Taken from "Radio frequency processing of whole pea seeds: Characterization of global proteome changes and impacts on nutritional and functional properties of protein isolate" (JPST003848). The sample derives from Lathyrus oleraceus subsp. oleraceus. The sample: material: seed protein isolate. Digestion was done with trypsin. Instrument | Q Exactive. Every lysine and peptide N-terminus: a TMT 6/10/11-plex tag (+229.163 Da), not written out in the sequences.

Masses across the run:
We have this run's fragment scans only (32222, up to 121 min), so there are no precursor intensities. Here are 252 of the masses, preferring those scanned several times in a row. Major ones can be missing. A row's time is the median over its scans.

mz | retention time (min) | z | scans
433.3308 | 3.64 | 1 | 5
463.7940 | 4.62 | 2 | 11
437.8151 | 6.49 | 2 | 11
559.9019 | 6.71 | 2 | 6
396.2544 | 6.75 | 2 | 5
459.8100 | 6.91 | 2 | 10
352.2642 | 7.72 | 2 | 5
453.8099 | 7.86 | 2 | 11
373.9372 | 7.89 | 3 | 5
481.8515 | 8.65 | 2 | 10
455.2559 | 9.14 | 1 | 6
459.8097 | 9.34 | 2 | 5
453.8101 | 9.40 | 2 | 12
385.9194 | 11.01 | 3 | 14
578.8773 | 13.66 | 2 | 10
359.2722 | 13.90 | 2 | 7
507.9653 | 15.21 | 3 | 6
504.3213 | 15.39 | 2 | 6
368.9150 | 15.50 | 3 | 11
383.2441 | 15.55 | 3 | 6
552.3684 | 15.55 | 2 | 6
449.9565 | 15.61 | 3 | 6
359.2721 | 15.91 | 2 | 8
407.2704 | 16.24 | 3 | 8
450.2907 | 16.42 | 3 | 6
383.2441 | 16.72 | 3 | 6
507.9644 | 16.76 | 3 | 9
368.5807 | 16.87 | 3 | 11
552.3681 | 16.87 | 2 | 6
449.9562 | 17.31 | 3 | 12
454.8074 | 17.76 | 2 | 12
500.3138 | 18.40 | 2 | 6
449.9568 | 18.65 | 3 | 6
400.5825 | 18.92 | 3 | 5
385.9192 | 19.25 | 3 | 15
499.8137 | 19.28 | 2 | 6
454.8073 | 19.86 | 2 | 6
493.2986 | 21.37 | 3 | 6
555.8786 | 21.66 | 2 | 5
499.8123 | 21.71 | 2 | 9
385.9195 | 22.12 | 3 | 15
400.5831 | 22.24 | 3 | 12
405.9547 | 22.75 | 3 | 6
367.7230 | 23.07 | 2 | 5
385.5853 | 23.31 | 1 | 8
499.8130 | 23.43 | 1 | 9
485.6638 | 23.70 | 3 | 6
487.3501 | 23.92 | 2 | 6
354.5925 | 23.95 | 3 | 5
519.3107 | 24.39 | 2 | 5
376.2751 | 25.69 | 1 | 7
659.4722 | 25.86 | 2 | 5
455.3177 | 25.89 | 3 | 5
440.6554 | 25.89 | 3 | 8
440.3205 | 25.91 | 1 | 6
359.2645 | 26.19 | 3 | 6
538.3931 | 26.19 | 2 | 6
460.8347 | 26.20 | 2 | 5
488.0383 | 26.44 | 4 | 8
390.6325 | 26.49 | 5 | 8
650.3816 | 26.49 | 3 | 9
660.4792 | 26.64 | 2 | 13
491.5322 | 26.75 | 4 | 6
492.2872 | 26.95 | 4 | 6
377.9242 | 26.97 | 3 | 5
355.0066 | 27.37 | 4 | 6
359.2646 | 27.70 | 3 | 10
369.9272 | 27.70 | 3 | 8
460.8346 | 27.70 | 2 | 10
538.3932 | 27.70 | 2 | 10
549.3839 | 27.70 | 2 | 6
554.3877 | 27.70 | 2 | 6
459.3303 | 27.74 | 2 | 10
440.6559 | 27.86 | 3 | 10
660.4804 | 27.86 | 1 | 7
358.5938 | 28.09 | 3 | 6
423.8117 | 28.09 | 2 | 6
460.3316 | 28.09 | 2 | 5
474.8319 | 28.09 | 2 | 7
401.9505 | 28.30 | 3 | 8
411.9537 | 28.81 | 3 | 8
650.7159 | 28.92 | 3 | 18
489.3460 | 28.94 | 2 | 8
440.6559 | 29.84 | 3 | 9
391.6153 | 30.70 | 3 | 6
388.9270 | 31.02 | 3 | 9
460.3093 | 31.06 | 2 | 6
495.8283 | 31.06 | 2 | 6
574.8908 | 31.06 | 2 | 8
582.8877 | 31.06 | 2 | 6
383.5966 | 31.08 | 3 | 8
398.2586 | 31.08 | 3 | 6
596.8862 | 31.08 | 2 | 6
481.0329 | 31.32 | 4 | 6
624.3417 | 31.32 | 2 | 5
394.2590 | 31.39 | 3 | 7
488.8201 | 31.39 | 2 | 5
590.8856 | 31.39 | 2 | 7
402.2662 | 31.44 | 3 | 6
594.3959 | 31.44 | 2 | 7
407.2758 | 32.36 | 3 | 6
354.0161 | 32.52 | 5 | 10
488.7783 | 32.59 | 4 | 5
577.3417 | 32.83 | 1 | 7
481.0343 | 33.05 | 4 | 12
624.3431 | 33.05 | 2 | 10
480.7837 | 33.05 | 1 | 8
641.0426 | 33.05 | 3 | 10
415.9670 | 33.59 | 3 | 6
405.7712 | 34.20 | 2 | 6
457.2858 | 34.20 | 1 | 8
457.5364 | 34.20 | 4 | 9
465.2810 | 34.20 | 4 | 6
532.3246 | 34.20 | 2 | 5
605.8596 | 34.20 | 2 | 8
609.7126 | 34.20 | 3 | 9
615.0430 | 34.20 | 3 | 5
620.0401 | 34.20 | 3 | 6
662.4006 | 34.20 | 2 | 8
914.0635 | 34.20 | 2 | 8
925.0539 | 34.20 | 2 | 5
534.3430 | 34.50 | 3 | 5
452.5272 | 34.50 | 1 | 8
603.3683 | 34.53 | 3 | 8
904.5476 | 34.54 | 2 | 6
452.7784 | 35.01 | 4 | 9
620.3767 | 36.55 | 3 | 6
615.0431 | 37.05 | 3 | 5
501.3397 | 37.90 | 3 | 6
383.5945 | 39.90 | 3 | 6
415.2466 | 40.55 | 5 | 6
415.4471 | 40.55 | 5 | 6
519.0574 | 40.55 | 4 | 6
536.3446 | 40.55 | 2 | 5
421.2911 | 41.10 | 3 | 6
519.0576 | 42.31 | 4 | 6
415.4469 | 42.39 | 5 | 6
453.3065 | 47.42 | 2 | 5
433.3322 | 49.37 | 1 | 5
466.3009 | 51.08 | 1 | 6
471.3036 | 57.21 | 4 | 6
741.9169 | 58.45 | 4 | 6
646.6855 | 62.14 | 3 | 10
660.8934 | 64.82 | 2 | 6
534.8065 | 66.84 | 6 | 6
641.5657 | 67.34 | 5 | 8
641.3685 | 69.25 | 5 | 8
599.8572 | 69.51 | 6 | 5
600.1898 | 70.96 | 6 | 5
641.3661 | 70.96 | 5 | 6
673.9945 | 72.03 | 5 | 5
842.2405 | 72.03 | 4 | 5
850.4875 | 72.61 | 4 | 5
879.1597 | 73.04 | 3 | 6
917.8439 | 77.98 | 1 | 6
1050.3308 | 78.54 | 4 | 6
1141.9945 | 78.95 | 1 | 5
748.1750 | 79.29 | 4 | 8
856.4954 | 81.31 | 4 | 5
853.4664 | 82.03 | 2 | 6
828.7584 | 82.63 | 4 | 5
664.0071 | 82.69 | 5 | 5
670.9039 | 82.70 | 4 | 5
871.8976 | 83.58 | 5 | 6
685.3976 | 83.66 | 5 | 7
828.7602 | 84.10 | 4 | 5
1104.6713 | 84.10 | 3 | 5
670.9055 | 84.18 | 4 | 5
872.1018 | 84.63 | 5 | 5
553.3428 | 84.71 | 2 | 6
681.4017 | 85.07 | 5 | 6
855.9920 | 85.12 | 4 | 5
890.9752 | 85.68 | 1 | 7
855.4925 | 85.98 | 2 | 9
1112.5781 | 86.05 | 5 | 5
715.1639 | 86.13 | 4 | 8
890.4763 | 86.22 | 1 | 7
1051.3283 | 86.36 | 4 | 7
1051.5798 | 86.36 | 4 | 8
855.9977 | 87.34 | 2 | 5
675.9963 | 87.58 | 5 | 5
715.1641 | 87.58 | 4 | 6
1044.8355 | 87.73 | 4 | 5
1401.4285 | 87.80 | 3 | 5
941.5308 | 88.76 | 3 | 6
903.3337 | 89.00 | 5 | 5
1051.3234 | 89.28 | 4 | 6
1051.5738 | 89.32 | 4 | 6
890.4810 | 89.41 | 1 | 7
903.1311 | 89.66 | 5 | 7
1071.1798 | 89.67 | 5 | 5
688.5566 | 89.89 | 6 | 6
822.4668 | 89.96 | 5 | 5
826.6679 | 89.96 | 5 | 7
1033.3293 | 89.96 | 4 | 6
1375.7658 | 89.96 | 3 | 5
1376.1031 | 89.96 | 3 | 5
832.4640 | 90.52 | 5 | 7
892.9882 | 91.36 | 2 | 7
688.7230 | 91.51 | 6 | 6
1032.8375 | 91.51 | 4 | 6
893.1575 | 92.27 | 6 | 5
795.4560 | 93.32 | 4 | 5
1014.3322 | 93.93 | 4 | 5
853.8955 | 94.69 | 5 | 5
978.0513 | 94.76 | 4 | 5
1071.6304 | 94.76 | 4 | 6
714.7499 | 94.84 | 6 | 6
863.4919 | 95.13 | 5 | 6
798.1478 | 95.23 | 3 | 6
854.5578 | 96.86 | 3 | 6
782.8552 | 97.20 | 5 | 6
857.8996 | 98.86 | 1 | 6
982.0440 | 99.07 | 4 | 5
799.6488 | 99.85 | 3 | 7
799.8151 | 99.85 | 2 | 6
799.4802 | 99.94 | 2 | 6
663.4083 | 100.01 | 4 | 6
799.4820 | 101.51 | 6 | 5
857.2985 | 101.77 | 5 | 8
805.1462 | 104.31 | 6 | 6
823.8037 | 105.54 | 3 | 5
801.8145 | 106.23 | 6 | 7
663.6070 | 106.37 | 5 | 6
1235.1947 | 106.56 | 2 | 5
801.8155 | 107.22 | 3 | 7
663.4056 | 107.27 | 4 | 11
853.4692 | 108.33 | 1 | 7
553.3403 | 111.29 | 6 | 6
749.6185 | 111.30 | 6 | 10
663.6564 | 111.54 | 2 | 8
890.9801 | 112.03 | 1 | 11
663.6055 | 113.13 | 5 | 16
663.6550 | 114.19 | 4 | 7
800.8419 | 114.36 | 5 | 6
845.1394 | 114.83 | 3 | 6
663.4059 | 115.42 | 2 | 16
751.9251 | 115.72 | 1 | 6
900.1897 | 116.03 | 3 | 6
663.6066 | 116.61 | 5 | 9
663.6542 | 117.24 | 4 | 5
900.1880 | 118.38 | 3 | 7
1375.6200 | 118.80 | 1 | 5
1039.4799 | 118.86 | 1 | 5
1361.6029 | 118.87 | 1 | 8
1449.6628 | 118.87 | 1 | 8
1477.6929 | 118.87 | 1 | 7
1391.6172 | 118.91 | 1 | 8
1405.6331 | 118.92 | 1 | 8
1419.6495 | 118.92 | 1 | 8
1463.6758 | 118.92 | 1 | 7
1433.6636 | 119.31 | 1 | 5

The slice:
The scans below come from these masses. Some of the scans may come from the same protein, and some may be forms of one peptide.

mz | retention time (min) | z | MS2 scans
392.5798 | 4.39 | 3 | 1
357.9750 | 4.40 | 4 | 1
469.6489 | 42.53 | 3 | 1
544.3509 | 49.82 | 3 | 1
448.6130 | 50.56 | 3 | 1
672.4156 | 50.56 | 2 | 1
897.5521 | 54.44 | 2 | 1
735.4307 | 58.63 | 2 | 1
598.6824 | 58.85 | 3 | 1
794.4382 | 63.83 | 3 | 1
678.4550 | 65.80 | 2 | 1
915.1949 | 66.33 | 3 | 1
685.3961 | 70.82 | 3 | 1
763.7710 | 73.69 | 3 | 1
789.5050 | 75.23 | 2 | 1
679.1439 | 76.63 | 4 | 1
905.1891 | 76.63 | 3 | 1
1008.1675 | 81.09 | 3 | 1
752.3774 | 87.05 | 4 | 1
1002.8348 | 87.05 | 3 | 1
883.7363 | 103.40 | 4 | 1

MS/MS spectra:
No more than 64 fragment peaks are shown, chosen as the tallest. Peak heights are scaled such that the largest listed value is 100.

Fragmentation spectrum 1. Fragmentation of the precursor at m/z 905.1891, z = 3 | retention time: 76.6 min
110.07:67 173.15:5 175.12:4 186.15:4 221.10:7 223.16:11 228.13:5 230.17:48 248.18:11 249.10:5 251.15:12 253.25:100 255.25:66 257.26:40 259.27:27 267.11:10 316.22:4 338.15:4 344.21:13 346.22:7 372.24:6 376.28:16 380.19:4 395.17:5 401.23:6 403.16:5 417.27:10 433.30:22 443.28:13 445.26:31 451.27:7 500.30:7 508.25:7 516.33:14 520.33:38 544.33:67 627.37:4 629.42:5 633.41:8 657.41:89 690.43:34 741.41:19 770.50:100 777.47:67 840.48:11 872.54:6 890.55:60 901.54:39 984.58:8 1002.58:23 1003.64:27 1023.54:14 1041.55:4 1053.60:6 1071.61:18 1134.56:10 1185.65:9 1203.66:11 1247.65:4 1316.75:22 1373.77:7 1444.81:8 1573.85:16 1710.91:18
Interpreted peaks:
110.07 imm(H)
223.16 int. HL-CO
228.13 int. NL
230.17 tag ion
249.10 int. EH-H2O
251.15 int. HL
267.11 int. EH
316.22 a1
338.15 int. AEH
344.21 b1
376.28 y1
380.19 int. EHL
395.17 int. GAEH
417.27 a2
433.30 y2
445.26 b2
516.33 a3
520.33 y3
544.33 b3
629.42 a4
633.41 y4
657.41 b4
690.43 y5
770.50 b5
777.47 y6
872.54 y7-H2O
890.55 y7
901.54 b6
984.58 b7-H2O
1002.58 b7
1003.64 y8
1071.61 b8-H2O
1203.66 b9
1316.75 b10
1373.77 b11
1444.81 b12
1573.85 b13
1710.91 b14
Candidate: NTVIIMTSNLGAEHLLSGLSGK
P(correct): 99%
Runners-up: -

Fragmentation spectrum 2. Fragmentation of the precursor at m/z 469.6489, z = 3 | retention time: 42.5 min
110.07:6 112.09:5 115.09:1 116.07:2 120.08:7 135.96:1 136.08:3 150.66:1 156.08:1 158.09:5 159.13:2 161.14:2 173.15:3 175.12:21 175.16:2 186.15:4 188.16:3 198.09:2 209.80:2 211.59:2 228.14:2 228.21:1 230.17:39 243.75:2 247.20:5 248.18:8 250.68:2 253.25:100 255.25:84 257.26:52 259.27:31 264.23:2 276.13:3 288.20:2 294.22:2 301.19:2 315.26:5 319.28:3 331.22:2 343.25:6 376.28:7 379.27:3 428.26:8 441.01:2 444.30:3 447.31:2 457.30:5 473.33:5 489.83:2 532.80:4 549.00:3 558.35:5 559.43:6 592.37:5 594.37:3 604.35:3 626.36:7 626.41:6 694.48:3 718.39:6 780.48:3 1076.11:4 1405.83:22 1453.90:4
Interpreted peaks: nothing assigned
Candidate: unknown

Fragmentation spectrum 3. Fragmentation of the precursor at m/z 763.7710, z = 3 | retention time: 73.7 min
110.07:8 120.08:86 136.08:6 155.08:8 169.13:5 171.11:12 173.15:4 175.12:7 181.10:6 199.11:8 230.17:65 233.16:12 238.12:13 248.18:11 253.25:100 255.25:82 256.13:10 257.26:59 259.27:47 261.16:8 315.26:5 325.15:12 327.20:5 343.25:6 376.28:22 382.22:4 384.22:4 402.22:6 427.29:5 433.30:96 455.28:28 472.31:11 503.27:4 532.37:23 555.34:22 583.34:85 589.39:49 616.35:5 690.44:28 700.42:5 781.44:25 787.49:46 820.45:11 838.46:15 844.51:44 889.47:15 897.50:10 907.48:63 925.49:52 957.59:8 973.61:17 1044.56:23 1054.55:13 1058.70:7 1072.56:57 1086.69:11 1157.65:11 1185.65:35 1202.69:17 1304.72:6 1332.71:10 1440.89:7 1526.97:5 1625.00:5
Interpreted peaks:
120.08 imm(F)
155.08 int. GP
171.11 int. LG
181.10 int. PT-H2O
199.11 int. PT
230.17 tag ion
233.16 int. FL-CO
238.12 int. PTG-H2O
256.13 int. PTG
261.16 int. FL
376.28 y1
427.29 a2
433.30 y2
455.28 b2
532.37 y3
555.34 a3
583.34 b3
589.39 y4
690.44 y5
781.44 b5
787.49 y6
820.45 b6-H2O
838.46 b6
844.51 y7
897.50 a7
907.48 b7-H2O
925.49 b7
957.59 y8
1044.56 a8
1054.55 b8-H2O
1072.56 b8
1157.65 a9
1185.65 b9
1304.72 a10
1332.71 b10
Candidate: PQQPTGSFLFLGPTGVGK
P(correct): 99%
Runners-up: -

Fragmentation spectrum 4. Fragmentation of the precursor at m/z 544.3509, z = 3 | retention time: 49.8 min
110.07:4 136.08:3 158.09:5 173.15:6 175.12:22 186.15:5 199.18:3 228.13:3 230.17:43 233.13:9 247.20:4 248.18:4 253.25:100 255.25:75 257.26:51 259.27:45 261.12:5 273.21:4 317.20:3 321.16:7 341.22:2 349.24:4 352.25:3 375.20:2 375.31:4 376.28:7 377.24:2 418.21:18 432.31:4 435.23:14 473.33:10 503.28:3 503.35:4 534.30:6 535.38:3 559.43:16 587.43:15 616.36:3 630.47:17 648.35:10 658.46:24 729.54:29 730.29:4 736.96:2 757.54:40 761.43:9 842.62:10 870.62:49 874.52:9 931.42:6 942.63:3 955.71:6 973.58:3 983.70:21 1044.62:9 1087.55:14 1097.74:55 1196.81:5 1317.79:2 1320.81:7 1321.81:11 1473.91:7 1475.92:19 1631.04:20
Interpreted peaks:
136.08 imm(Y)
158.09 y1-NH3
175.12 y1
228.13 int. IN
230.17 tag ion
233.13 int. PY-CO
261.12 int. PY
321.16 y2-NH3
341.22 int. LIN
418.21 y3-NH3
435.23 y3
534.30 y4
559.43 a1
587.43 b1
630.47 a2
648.35 y5
658.46 b2
729.54 a3
757.54 b3
761.43 y6
842.62 a4
870.62 b4
874.52 y7
955.71 a5
973.58 y8
983.70 b5
1044.62 y9
1097.74 b6
1196.81 b7
1631.04 prec
Candidate: KAVLINVPYR
P(correct): 99%
Runners-up: -

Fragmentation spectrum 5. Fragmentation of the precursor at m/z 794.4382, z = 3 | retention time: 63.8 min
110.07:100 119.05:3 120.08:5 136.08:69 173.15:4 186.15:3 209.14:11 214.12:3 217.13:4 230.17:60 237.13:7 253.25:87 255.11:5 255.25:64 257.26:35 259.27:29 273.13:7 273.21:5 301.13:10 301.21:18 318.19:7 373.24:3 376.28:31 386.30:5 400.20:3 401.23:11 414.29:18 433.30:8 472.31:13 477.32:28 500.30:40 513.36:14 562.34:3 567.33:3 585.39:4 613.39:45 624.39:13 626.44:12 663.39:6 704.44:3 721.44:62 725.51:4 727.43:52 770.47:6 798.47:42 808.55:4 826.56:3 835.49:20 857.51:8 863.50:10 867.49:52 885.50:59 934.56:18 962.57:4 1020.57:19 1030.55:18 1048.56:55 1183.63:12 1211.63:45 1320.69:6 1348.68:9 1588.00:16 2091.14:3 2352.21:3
Interpreted peaks:
110.07 imm(H)
120.08 imm(F)
136.08 imm(Y)
209.14 int. HV-CO
214.12 int. NV
230.17 tag ion
237.13 int. HV
273.13 int. YH-CO
301.13 int. YH
373.24 a2
376.28 y1
400.20 int. YHV
401.23 b2
472.31 a3
477.32 y2
500.30 b3
585.39 a4
613.39 b4
624.39 y3
721.44 y4
727.43 b5
770.47 a6
798.47 b6
835.49 y5
857.51 a7
867.49 b7-H2O
885.50 b7
934.56 y6
1020.57 a8
1030.55 b8-H2O
1048.56 b8
1183.63 a9
1211.63 b9
1320.69 a10
1348.68 b10
Candidate: GNVLNASYYHVVNPFTK
P(correct): 99%
Runners-up: -
Probably co-isolated: AIVIVTVTEGK [z=2] - b2 414.29, y2 433.30, b3 513.36, y3 562.34, b4 626.44, y4 663.39, b5 725.51, b6 826.56, y6 863.50, y7 962.57

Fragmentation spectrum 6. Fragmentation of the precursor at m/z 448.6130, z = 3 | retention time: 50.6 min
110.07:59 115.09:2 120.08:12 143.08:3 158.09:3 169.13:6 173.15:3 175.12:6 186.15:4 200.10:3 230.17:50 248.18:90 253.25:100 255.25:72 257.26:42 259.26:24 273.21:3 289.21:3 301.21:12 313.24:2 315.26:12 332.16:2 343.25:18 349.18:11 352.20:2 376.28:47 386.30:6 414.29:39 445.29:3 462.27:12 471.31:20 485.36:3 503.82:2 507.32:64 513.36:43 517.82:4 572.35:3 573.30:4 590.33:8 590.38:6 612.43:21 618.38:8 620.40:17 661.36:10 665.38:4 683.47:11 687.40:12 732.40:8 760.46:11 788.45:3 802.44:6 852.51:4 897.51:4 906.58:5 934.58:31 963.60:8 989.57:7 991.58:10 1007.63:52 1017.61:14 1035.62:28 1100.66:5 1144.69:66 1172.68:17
Interpreted peaks:
158.09 y1-NH3
175.12 y1
230.17 tag ion
273.21 a1
301.21 b1
332.16 y3-NH3
349.18 y3
386.30 a2
414.29 b2
462.27 y4
485.36 a3
513.36 b3
573.30 y5-NH3
590.33 y5
612.43 b4
661.36 y6
683.47 b5
732.40 y7
Candidate: AIVVAAQLSSR
P(correct): 99%
Runners-up: -

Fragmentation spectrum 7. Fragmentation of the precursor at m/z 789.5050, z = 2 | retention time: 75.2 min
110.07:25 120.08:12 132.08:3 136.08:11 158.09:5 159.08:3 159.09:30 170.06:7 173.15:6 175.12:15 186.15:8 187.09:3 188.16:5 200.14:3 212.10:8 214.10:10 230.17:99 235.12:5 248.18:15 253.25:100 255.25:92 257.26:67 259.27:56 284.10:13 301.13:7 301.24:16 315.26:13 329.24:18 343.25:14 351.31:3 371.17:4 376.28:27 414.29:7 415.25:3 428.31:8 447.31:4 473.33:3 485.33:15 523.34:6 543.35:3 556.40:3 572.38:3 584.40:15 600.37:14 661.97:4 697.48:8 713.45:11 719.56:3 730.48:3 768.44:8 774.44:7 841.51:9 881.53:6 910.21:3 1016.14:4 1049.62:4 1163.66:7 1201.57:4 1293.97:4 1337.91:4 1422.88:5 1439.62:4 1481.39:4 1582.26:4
Interpreted peaks:
120.08 imm(F)
230.17 tag ion
301.24 a1
329.24 b1
376.28 y1
428.31 b2
485.33 b3
523.34 y2
556.40 a4
584.40 b4
697.48 b5
768.44 y5
881.53 y6
Candidate: VVGVLLGSTFK
P(correct): 99%
Runners-up: -

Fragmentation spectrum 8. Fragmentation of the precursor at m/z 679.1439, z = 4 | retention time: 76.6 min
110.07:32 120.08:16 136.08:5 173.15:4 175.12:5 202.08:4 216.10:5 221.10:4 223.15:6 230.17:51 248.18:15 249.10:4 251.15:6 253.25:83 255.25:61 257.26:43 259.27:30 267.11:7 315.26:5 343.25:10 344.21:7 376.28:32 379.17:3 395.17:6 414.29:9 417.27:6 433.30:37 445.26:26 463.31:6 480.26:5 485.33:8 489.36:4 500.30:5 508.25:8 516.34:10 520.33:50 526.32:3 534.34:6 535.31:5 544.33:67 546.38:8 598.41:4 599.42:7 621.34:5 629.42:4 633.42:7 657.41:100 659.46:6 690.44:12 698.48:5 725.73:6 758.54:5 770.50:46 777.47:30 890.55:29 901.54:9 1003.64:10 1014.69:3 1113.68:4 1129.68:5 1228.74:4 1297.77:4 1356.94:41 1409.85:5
The same neutral mass as scan 1, in a different charge state and at about the same time. The peaks in common include scan 1's y1, y2, y3, y4, y5, y6, y7 and y8.
Interpreted peaks:
110.07 imm(H)
202.08 int. SN
223.15 int. HL-CO
230.17 tag ion
249.10 int. EH-H2O
251.15 int. HL
267.11 int. EH
344.21 b1
376.28 y1
395.17 int. GAEH
417.27 a2
433.30 y2
445.26 b2
516.34 a3
520.33 y3
526.32 b3-H2O
544.33 b3
629.42 a4
633.42 y4
657.41 b4
690.44 y5
770.50 b5
777.47 y6
890.55 y7
901.54 b6
1003.64 y8
Candidate: NTVIIMTSNLGAEHLLSGLSGK
P(correct): 90%
Runners-up: -

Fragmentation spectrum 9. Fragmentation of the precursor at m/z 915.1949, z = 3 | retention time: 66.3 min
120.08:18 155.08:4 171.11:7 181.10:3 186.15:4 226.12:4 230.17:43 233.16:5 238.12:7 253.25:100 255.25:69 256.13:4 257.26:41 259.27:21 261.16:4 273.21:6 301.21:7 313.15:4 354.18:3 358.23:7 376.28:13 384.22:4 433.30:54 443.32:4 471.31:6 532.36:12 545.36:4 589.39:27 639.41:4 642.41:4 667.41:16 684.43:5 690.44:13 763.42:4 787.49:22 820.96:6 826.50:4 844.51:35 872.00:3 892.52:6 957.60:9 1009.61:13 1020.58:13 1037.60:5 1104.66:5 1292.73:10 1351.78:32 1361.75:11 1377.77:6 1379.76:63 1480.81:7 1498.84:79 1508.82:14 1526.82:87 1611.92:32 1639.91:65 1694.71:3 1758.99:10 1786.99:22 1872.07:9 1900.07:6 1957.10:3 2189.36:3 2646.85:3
Against scan 3, this peptide measures about 454.27 Da heavier. Shared peaks include scan 3's y1, y2, y3, y4, y5, y6, y7 and y8. Moved by the same mass: that scan's b3 to 1037.60 (b8 here), b6 to 1292.73 (b11 here), b7 to 1379.76 (b12 here), b8 to 1526.82 (b13 here), b9 to 1639.91 (b14 here).
Interpreted peaks:
120.08 imm(F)
155.08 int. GP
171.11 int. GL
226.12 int. PQ
230.17 tag ion
233.16 int. FL-CO
238.12 int. PTG-H2O
256.13 int. PTG
261.16 int. FL
273.21 a1
301.21 b1
313.15 int. GPTG
354.18 int. PQQ
358.23 b2
376.28 y1
433.30 y2
443.32 a3
471.31 b3
532.36 y3
589.39 y4
667.41 b5-NH3
684.43 b5
690.44 y5
787.49 y6
826.50 y7-H2O
844.51 y7
892.52 b7-NH3
957.60 y8
1009.61 a8
1020.58 b8-NH3
1037.60 b8
1104.66 y9
1292.73 b11
1361.75 b12-H2O
1379.76 b12
1498.84 a13
1508.82 b13-H2O
1526.82 b13
1611.92 a14
1639.91 b14
1758.99 a15
1786.99 b15
1872.07 a16
1900.07 b16
1957.10 b17
Candidate: AGLGRPQQPTGSFLFLGPTGVGK
P(correct): 99%
Runners-up: -

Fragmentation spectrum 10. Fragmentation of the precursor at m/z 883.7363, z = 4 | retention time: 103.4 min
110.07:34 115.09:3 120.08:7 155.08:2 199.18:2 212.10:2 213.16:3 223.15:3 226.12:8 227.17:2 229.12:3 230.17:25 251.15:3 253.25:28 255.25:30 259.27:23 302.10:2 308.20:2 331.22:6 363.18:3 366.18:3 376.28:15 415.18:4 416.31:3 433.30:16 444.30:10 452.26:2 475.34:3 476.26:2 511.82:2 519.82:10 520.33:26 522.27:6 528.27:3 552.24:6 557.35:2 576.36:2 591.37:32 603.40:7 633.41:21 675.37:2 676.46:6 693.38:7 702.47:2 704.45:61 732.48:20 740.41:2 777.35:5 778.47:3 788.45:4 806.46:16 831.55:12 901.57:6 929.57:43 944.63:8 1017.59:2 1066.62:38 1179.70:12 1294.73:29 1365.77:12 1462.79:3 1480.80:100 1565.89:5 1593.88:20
Interpreted peaks:
120.08 imm(F)
230.17 tag ion
331.22 b1
376.28 y1
452.26 y7-NH3^2+
475.34 y2
603.40 y4
675.37 y12^2+
693.38 b4
702.47 y5
778.47 a5
788.45 b5-H2O
806.46 b5
1017.59 y8
Candidate: TQFSLPPLMTLILGEPGTGGSSTPSMVGAVK
P(correct): 90%
Runners-up: -

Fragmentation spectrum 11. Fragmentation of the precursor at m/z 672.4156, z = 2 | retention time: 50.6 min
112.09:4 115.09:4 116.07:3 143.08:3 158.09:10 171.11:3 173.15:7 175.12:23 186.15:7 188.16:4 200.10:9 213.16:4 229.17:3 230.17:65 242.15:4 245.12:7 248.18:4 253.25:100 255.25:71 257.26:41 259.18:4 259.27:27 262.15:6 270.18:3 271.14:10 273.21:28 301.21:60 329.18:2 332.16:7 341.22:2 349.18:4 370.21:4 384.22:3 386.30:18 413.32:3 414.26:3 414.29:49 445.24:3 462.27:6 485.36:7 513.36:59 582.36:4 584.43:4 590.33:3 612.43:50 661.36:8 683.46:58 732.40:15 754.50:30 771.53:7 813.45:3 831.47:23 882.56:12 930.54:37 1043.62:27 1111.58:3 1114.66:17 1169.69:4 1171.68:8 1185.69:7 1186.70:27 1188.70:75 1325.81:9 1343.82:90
Same neutral mass as scan 6, at another charge and at about the same time. The peaks in common include scan 6's b4, b5, y1, y3, y4, y5, y6 and y7.
Interpreted peaks:
112.09 imm(R-NH3)
115.09 int. AA-CO
143.08 int. AA
158.09 y1-NH3
171.11 int. VA
175.12 y1
200.10 int. AQ
213.16 int. IV
230.17 tag ion
242.15 int. QL
245.12 y2-NH3
262.15 y2
270.18 int. VVA
271.14 int. AAQ
273.21 a1
301.21 b1
329.18 int. QLS
332.16 y3-NH3
341.22 int. VVAA
349.18 y3
370.21 int. VAAQ
384.22 int. AAQL
386.30 a2
414.29 b2
445.24 y4-NH3
462.27 y4
485.36 a3
513.36 b3
584.43 a4
590.33 y5
612.43 b4
661.36 y6
683.46 b5
732.40 y7
754.50 b6
813.45 y8-H2O
831.47 y8
882.56 b7
930.54 y9
1043.62 y10
1343.82 prec
Candidate: AIVVAAQLSSR
P(correct): 99%
Runners-up: -

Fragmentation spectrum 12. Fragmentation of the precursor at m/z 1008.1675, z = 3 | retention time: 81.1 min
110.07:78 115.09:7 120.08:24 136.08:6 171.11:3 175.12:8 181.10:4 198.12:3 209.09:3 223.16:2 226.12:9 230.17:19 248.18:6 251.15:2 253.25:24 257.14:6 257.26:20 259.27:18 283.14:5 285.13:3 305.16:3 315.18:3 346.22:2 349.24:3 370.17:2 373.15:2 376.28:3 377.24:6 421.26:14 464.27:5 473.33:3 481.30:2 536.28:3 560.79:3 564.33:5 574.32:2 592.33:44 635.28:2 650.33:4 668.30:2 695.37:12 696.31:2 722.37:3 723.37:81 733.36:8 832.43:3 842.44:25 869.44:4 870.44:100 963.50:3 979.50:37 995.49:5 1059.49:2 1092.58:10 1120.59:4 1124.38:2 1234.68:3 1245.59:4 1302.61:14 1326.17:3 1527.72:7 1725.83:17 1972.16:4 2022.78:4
Interpreted peaks:
110.07 imm(H)
120.08 imm(F)
136.08 imm(Y)
175.12 y1
198.12 int. PQ-CO
223.16 int. HL-CO
226.12 int. PQ
230.17 tag ion
251.15 int. HL
257.14 int. FH-CO
283.14 int. PQG
285.13 int. FH
305.16 y2-NH3
349.24 a1
370.17 int. PQGS
377.24 b1
421.26 y3
464.27 b2
536.28 y4
560.79 b7^2+
564.33 a3
574.32 b3-H2O
592.33 b3
650.33 y5
695.37 a4
723.37 b4
733.36 y6-CH4SO
832.43 y7-CH4SO
842.44 a5
870.44 b5
995.49 y8-CH4SO
1059.49 y8
1092.58 a7
1120.59 b7
1245.59 y10-CH4SO
1302.61 y11-CH4SO
1527.72 y13-CH4SO
1725.83 y15-CH4SO
Candidate: FSQMFHLIPTPQGSYYVM(ox)NDVFR
P(correct): 99%
Runners-up: -

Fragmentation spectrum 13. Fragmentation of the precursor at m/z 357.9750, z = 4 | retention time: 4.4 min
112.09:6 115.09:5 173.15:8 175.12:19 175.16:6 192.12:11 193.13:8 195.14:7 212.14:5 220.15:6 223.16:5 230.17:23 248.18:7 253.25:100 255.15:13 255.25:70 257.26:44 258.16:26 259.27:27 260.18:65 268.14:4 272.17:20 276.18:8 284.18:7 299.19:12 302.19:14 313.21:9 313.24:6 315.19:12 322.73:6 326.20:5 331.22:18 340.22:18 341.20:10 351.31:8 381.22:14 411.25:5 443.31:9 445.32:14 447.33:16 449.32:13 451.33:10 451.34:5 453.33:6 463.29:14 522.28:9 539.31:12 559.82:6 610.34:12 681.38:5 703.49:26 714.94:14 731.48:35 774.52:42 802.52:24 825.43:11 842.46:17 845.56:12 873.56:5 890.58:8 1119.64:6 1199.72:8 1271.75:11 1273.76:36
Interpreted peaks:
112.09 imm(R-NH3)
175.12 y1
230.17 tag ion
255.15 y2-NH3
272.17 y2
322.73 b2^2+
411.25 y3-NH3
539.31 y4-NH3
610.34 y5-NH3
681.38 y6-NH3
703.49 a3
714.94 prec^2+
731.48 b3
774.52 a4
802.52 b4
825.43 y8-NH3
842.46 y8
845.56 a5
873.56 b5
Candidate: KGSAAQRPR
P(correct): 99%
Runners-up: -

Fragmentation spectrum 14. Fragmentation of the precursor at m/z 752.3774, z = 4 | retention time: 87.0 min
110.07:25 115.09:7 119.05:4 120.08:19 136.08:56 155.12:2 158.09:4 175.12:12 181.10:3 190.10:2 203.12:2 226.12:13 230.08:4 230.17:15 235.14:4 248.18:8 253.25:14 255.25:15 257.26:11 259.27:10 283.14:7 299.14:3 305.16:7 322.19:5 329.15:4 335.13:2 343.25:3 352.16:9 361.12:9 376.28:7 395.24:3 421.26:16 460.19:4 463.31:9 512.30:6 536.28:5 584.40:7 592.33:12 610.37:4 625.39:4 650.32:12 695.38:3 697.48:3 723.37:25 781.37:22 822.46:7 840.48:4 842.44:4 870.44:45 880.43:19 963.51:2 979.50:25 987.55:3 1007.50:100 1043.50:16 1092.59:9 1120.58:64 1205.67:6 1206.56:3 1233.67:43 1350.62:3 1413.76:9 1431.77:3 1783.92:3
Compared with scan 12, the neutral mass is about 16.00 Da lighter. Shared peaks include that scan's b3, b4, b5, b7, y1, y3, y4 and y5. Shifted by that mass: scan 12's y8 to 1043.50.
Interpreted peaks:
110.07 imm(H)
120.08 imm(F)
136.08 imm(Y)
158.09 y1-NH3
175.12 y1
226.12 int. PQ
230.08 int. ND
230.17 tag ion
283.14 int. PQG
305.16 y2-NH3
322.19 y2
329.15 int. NDV
361.12 int. MND
421.26 y3
460.19 int. VMND
536.28 y4
592.33 b3
650.32 y5
695.38 a4
723.37 b4
781.37 y6
842.44 a5
870.44 b5
880.43 y7
979.50 a6
1007.50 b6
1043.50 y8
1092.59 a7
1120.58 b7
1205.67 a8
1206.56 y9
1233.67 b8
1350.62 y11
1413.76 b10-H2O
1431.77 b10
Candidate: FSQMFHLIPTPQGSYYVMNDVFR
P(correct): 99%
Runners-up: -

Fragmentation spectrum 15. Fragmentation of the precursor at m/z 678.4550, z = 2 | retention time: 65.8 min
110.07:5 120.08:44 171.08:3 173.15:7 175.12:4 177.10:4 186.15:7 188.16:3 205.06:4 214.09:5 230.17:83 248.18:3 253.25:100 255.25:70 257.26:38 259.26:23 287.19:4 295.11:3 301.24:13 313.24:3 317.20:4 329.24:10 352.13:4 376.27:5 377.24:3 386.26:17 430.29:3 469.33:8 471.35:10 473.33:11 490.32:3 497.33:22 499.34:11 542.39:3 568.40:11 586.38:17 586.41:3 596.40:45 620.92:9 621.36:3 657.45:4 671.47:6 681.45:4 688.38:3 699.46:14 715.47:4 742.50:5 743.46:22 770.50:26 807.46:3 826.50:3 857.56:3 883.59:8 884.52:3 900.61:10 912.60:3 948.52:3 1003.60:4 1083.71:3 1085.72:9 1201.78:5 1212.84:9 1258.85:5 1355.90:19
Interpreted peaks:
230.17 tag ion
301.24 a1
329.24 b1
386.26 b2
471.35 a3
473.33 y2
499.34 b3
568.40 y3-H2O
586.38 b4
586.41 y3
620.92 b8^2+
657.45 y4
671.47 a5
681.45 b5-H2O
699.46 b5
742.50 a6
770.50 b6
857.56 y6
883.59 b7
1355.90 prec
Candidate: VGLSLALKP
P(correct): 99%
Runners-up: -

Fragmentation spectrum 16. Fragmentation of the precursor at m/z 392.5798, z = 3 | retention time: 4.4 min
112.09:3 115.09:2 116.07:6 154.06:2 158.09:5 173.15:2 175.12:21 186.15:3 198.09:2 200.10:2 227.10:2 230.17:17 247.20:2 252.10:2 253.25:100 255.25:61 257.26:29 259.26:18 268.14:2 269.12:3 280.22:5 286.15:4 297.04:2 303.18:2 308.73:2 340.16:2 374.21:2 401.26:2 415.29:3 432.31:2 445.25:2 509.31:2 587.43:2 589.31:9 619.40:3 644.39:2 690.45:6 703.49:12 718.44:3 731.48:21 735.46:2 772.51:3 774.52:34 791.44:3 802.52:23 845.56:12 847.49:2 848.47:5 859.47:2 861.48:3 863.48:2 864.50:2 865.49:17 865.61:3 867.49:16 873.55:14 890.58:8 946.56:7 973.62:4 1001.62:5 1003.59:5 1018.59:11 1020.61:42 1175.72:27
Against scan 13, this peptide measures about 253.15 Da lighter. Shared peaks include that scan's b3, b4, b5 and y1. Shifted by that mass: scan 13's y8 to 589.31 (y6 here).
Interpreted peaks:
112.09 imm(R-NH3)
158.09 y1-NH3
175.12 y1
230.17 tag ion
286.15 y2-NH3
303.18 y2
374.21 y3
445.25 y4
587.43 b1
589.31 y6
703.49 a3
731.48 b3
774.52 a4
802.52 b4
845.56 a5
873.55 b5
973.62 a6
1001.62 b6
1175.72 prec
Candidate: KGSAAQR
P(correct): 98%
Runners-up: -

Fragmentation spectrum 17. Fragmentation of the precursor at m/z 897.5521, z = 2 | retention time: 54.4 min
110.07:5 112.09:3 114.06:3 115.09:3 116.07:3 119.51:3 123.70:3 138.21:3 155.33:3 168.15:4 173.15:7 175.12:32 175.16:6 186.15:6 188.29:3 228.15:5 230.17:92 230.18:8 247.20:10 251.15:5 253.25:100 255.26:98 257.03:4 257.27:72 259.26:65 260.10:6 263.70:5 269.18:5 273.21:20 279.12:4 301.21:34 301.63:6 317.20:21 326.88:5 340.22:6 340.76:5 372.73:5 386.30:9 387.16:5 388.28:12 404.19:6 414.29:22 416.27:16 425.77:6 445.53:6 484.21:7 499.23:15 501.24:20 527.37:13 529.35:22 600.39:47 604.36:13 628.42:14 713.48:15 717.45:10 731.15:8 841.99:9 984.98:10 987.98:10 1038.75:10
Interpreted peaks:
110.07 imm(H)
230.17 tag ion
317.20 b1
388.28 a2
416.27 b2
425.77 b6^2+
529.35 b3
600.39 b4
604.36 y3
713.48 b5
717.45 y4
Candidate: SVIALHNLINNK
P(correct): 99%
Runners-up: -

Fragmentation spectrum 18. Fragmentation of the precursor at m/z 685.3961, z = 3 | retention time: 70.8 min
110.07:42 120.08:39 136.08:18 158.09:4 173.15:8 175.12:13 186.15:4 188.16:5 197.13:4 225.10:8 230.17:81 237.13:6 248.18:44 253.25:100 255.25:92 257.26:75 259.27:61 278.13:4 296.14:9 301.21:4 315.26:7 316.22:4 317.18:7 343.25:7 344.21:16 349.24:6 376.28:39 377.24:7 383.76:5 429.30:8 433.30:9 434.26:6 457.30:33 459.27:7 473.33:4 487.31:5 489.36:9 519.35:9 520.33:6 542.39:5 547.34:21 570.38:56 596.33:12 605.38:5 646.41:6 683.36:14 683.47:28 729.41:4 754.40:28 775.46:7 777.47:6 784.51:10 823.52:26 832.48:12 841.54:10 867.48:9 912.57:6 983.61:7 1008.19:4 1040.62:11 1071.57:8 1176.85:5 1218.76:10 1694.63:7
Interpreted peaks:
110.07 imm(H)
120.08 imm(F)
158.09 y1-NH3
175.12 y1
230.17 tag ion
278.13 int. ASH-H2O
296.14 int. ASH
316.22 a1
344.21 b1
429.30 a2
457.30 b2
459.27 y4
542.39 a3
570.38 b3
596.33 y5
683.36 y6
683.47 b4
754.40 y7
784.51 b5
823.52 b6-H2O
841.54 b6
867.48 y8
912.57 b7
983.61 b8
1040.62 b9
1071.57 y10
Candidate: NILITGAAGFIASHVANR
P(correct): 99%
Runners-up: -

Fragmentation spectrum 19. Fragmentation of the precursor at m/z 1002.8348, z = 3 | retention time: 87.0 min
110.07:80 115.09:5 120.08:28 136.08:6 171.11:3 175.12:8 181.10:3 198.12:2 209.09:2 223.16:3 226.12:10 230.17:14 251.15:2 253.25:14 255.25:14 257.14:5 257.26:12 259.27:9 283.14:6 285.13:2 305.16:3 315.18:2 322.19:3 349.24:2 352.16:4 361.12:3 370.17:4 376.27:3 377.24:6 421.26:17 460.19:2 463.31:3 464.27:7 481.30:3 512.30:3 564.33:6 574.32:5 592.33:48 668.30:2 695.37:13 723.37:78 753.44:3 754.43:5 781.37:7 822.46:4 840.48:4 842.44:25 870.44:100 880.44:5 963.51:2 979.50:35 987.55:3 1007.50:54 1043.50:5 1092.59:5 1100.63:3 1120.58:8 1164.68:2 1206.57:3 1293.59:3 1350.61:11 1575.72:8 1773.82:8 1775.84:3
Same neutral mass as scan 14, at another charge and at about the same time. Shared peaks include that scan's y1, y2, y3, y6, y7, y8, y9 and y11.
Interpreted peaks:
110.07 imm(H)
120.08 imm(F)
136.08 imm(Y)
175.12 y1
198.12 int. PQ-CO
223.16 int. HL-CO
226.12 int. PQ
230.17 tag ion
251.15 int. HL
257.14 int. FH-CO
283.14 int. PQG
285.13 int. FH
305.16 y2-NH3
322.19 y2
349.24 a1
361.12 int. MND
370.17 int. PQGS
377.24 b1
421.26 y3
460.19 int. VMND
464.27 b2
564.33 a3
574.32 b3-H2O
592.33 b3
695.37 a4
723.37 b4
781.37 y6
842.44 a5
870.44 b5
880.44 y7
979.50 a6
1007.50 b6
1043.50 y8
1092.59 a7
1120.58 b7
1206.57 y9
1293.59 y10
1350.61 y11
1575.72 y13
1773.82 y15
Candidate: FSQMFHLIPTPQGSYYVMNDVFR
P(correct): 99%
Runners-up: -

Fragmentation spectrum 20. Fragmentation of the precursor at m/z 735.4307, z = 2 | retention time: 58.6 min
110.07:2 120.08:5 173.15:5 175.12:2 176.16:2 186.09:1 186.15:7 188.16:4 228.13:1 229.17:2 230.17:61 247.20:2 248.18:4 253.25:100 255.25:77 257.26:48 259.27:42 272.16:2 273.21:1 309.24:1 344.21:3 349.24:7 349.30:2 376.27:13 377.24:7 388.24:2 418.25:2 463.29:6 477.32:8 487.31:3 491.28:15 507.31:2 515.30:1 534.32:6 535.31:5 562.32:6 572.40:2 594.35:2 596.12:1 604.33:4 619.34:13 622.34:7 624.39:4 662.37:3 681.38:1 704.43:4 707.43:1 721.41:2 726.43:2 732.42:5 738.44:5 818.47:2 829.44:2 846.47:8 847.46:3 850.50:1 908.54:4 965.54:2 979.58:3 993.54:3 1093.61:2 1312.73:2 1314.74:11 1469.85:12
Interpreted peaks:
120.08 imm(F)
230.17 tag ion
349.24 a1
376.27 y1
377.24 b1
463.29 a2
477.32 y2
491.28 b2
534.32 a3
562.32 b3
619.34 b4
624.39 y3
704.43 a5
721.41 y4-NH3
726.43 prec-H2O^2+
732.42 b5
738.44 y4
818.47 a6
829.44 b6-NH3
846.47 b6
908.54 y6
965.54 a7
979.58 y7
993.54 b7
1093.61 y8
1469.85 prec
Candidate: FNAGLNFTK
P(correct): 99%
Runners-up: -

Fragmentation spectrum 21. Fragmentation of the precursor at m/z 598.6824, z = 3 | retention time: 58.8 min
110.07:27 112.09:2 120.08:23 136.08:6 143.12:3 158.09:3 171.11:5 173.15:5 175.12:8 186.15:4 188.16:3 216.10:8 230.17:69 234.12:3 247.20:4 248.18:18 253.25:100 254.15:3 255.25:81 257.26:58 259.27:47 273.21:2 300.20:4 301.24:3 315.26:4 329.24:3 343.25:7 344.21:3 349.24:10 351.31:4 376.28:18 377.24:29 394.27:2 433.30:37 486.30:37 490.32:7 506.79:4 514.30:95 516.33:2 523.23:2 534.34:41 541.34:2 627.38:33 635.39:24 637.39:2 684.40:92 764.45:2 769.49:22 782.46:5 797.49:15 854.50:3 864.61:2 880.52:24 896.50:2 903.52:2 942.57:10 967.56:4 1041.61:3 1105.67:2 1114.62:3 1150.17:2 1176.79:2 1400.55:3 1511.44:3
Interpreted peaks:
110.07 imm(H)
120.08 imm(F)
143.12 int. LG-CO
171.11 int. LG
216.10 int. TN
230.17 tag ion
349.24 a1
376.28 y1
377.24 b1
433.30 y2
486.30 a2
506.79 b7^2+
514.30 b2
516.33 y3-H2O
534.34 y3
627.38 b3
635.39 y4
684.40 b4
764.45 y5-H2O
769.49 a5
782.46 y5
797.49 b5
880.52 b6-H2O
896.50 y6
Candidate: FHLGLTNFTTGK
P(correct): 99%
Runners-up: -

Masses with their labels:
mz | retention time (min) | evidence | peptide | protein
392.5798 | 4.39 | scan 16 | KGSAAQR | 40S ribosomal protein S7 (A0A9D4YMG3)
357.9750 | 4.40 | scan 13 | KGSAAQRPR | 40S ribosomal protein S7 (A0A9D4YMG3)
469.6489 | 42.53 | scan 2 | unknown | -
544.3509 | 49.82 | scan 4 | KAVLINVPYR | 40S ribosomal protein S7 (A0A9D4YMG3)
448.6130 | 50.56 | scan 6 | AIVVAAQLSSR | Chaperone protein ClpB1 (A0A9D4XAN9)
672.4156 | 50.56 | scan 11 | AIVVAAQLSSR | Chaperone protein ClpB1 (A0A9D4XAN9)
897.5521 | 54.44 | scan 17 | SVIALHNLINNK | 26S proteasome non-ATPase regulatory subunit 7 A (A0A9D4WVU7)
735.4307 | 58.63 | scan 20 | FNAGLNFTK | Mitochondrial porin (A0A9D5BGC6)
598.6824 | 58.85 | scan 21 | FHLGLTNFTTGK | a variant or close relative of small monomeric GTPase (A0A9D4X8R2)
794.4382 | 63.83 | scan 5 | GNVLNASYYHVVNPFTK | Mitochondrial porin (A0A9D5BGC6)
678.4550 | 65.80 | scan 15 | VGLSLALKP | Mitochondrial porin (A0A9D5BGC6)
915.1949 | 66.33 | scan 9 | AGLGRPQQPTGSFLFLGPTGVGK | Chaperone protein ClpB1 (A0A9D4XAN9)
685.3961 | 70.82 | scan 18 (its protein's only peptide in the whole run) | NILITGAAGFIASHVANR | UDP-glucose 4,6-dehydratase (A0A9D4YIV4) (rests on one peptide)
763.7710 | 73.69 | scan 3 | PQQPTGSFLFLGPTGVGK | Chaperone protein ClpB1 (A0A9D4XAN9)
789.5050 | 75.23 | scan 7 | VVGVLLGSTFK | 26S proteasome non-ATPase regulatory subunit 7 A (A0A9D4WVU7)
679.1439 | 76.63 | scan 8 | NTVIIMTSNLGAEHLLSGLSGK | Chaperone protein ClpB1 (A0A9D4XAN9)
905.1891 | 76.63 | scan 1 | NTVIIMTSNLGAEHLLSGLSGK | Chaperone protein ClpB1 (A0A9D4XAN9)
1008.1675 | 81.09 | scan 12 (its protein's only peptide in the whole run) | FSQMFHLIPTPQGSYYVM(ox)NDVFR | Nuclear transport factor 2B (A0A9D4WNU8) (rests on one peptide)
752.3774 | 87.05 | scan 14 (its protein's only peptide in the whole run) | FSQMFHLIPTPQGSYYVMNDVFR | Nuclear transport factor 2B (A0A9D4WNU8) (rests on one peptide)
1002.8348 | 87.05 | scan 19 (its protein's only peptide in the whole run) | FSQMFHLIPTPQGSYYVMNDVFR | Nuclear transport factor 2B (A0A9D4WNU8) (rests on one peptide)
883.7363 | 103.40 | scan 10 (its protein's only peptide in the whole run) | TQFSLPPLMTLILGEPGTGGSSTPSMVGAVK | phosphomevalonate kinase (A0A9D4WS06) (rests on one peptide)

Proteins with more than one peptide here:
- Scans 1, 3, 6, 8, 9 and 11: 4 peptides of Chaperone protein ClpB1 (KIW84_041651, A0A9D4XAN9). These scans cover residues 370-380, 593-615 and 715-736 of its 912 residues.
- Scans 4, 13 and 16: 3 peptides of 40S ribosomal protein S7 (KIW84_011020, A0A9D4YMG3). These scans cover residues 79-88 and 127-135 of its 211 residues.
- Scans 5, 15 and 20: 3 peptides of Mitochondrial porin (KIW84_011940, A0A9D5BGC6). These scans cover residues 158-166, 179-195 and 268-276 of its 276 residues.
- Scans 7 and 17: 2 peptides of 26S proteasome non-ATPase regulatory subunit 7 A (KIW84_053716, A0A9D4WVU7). These scans cover residues 42-52 and 276-287 of its 309 residues.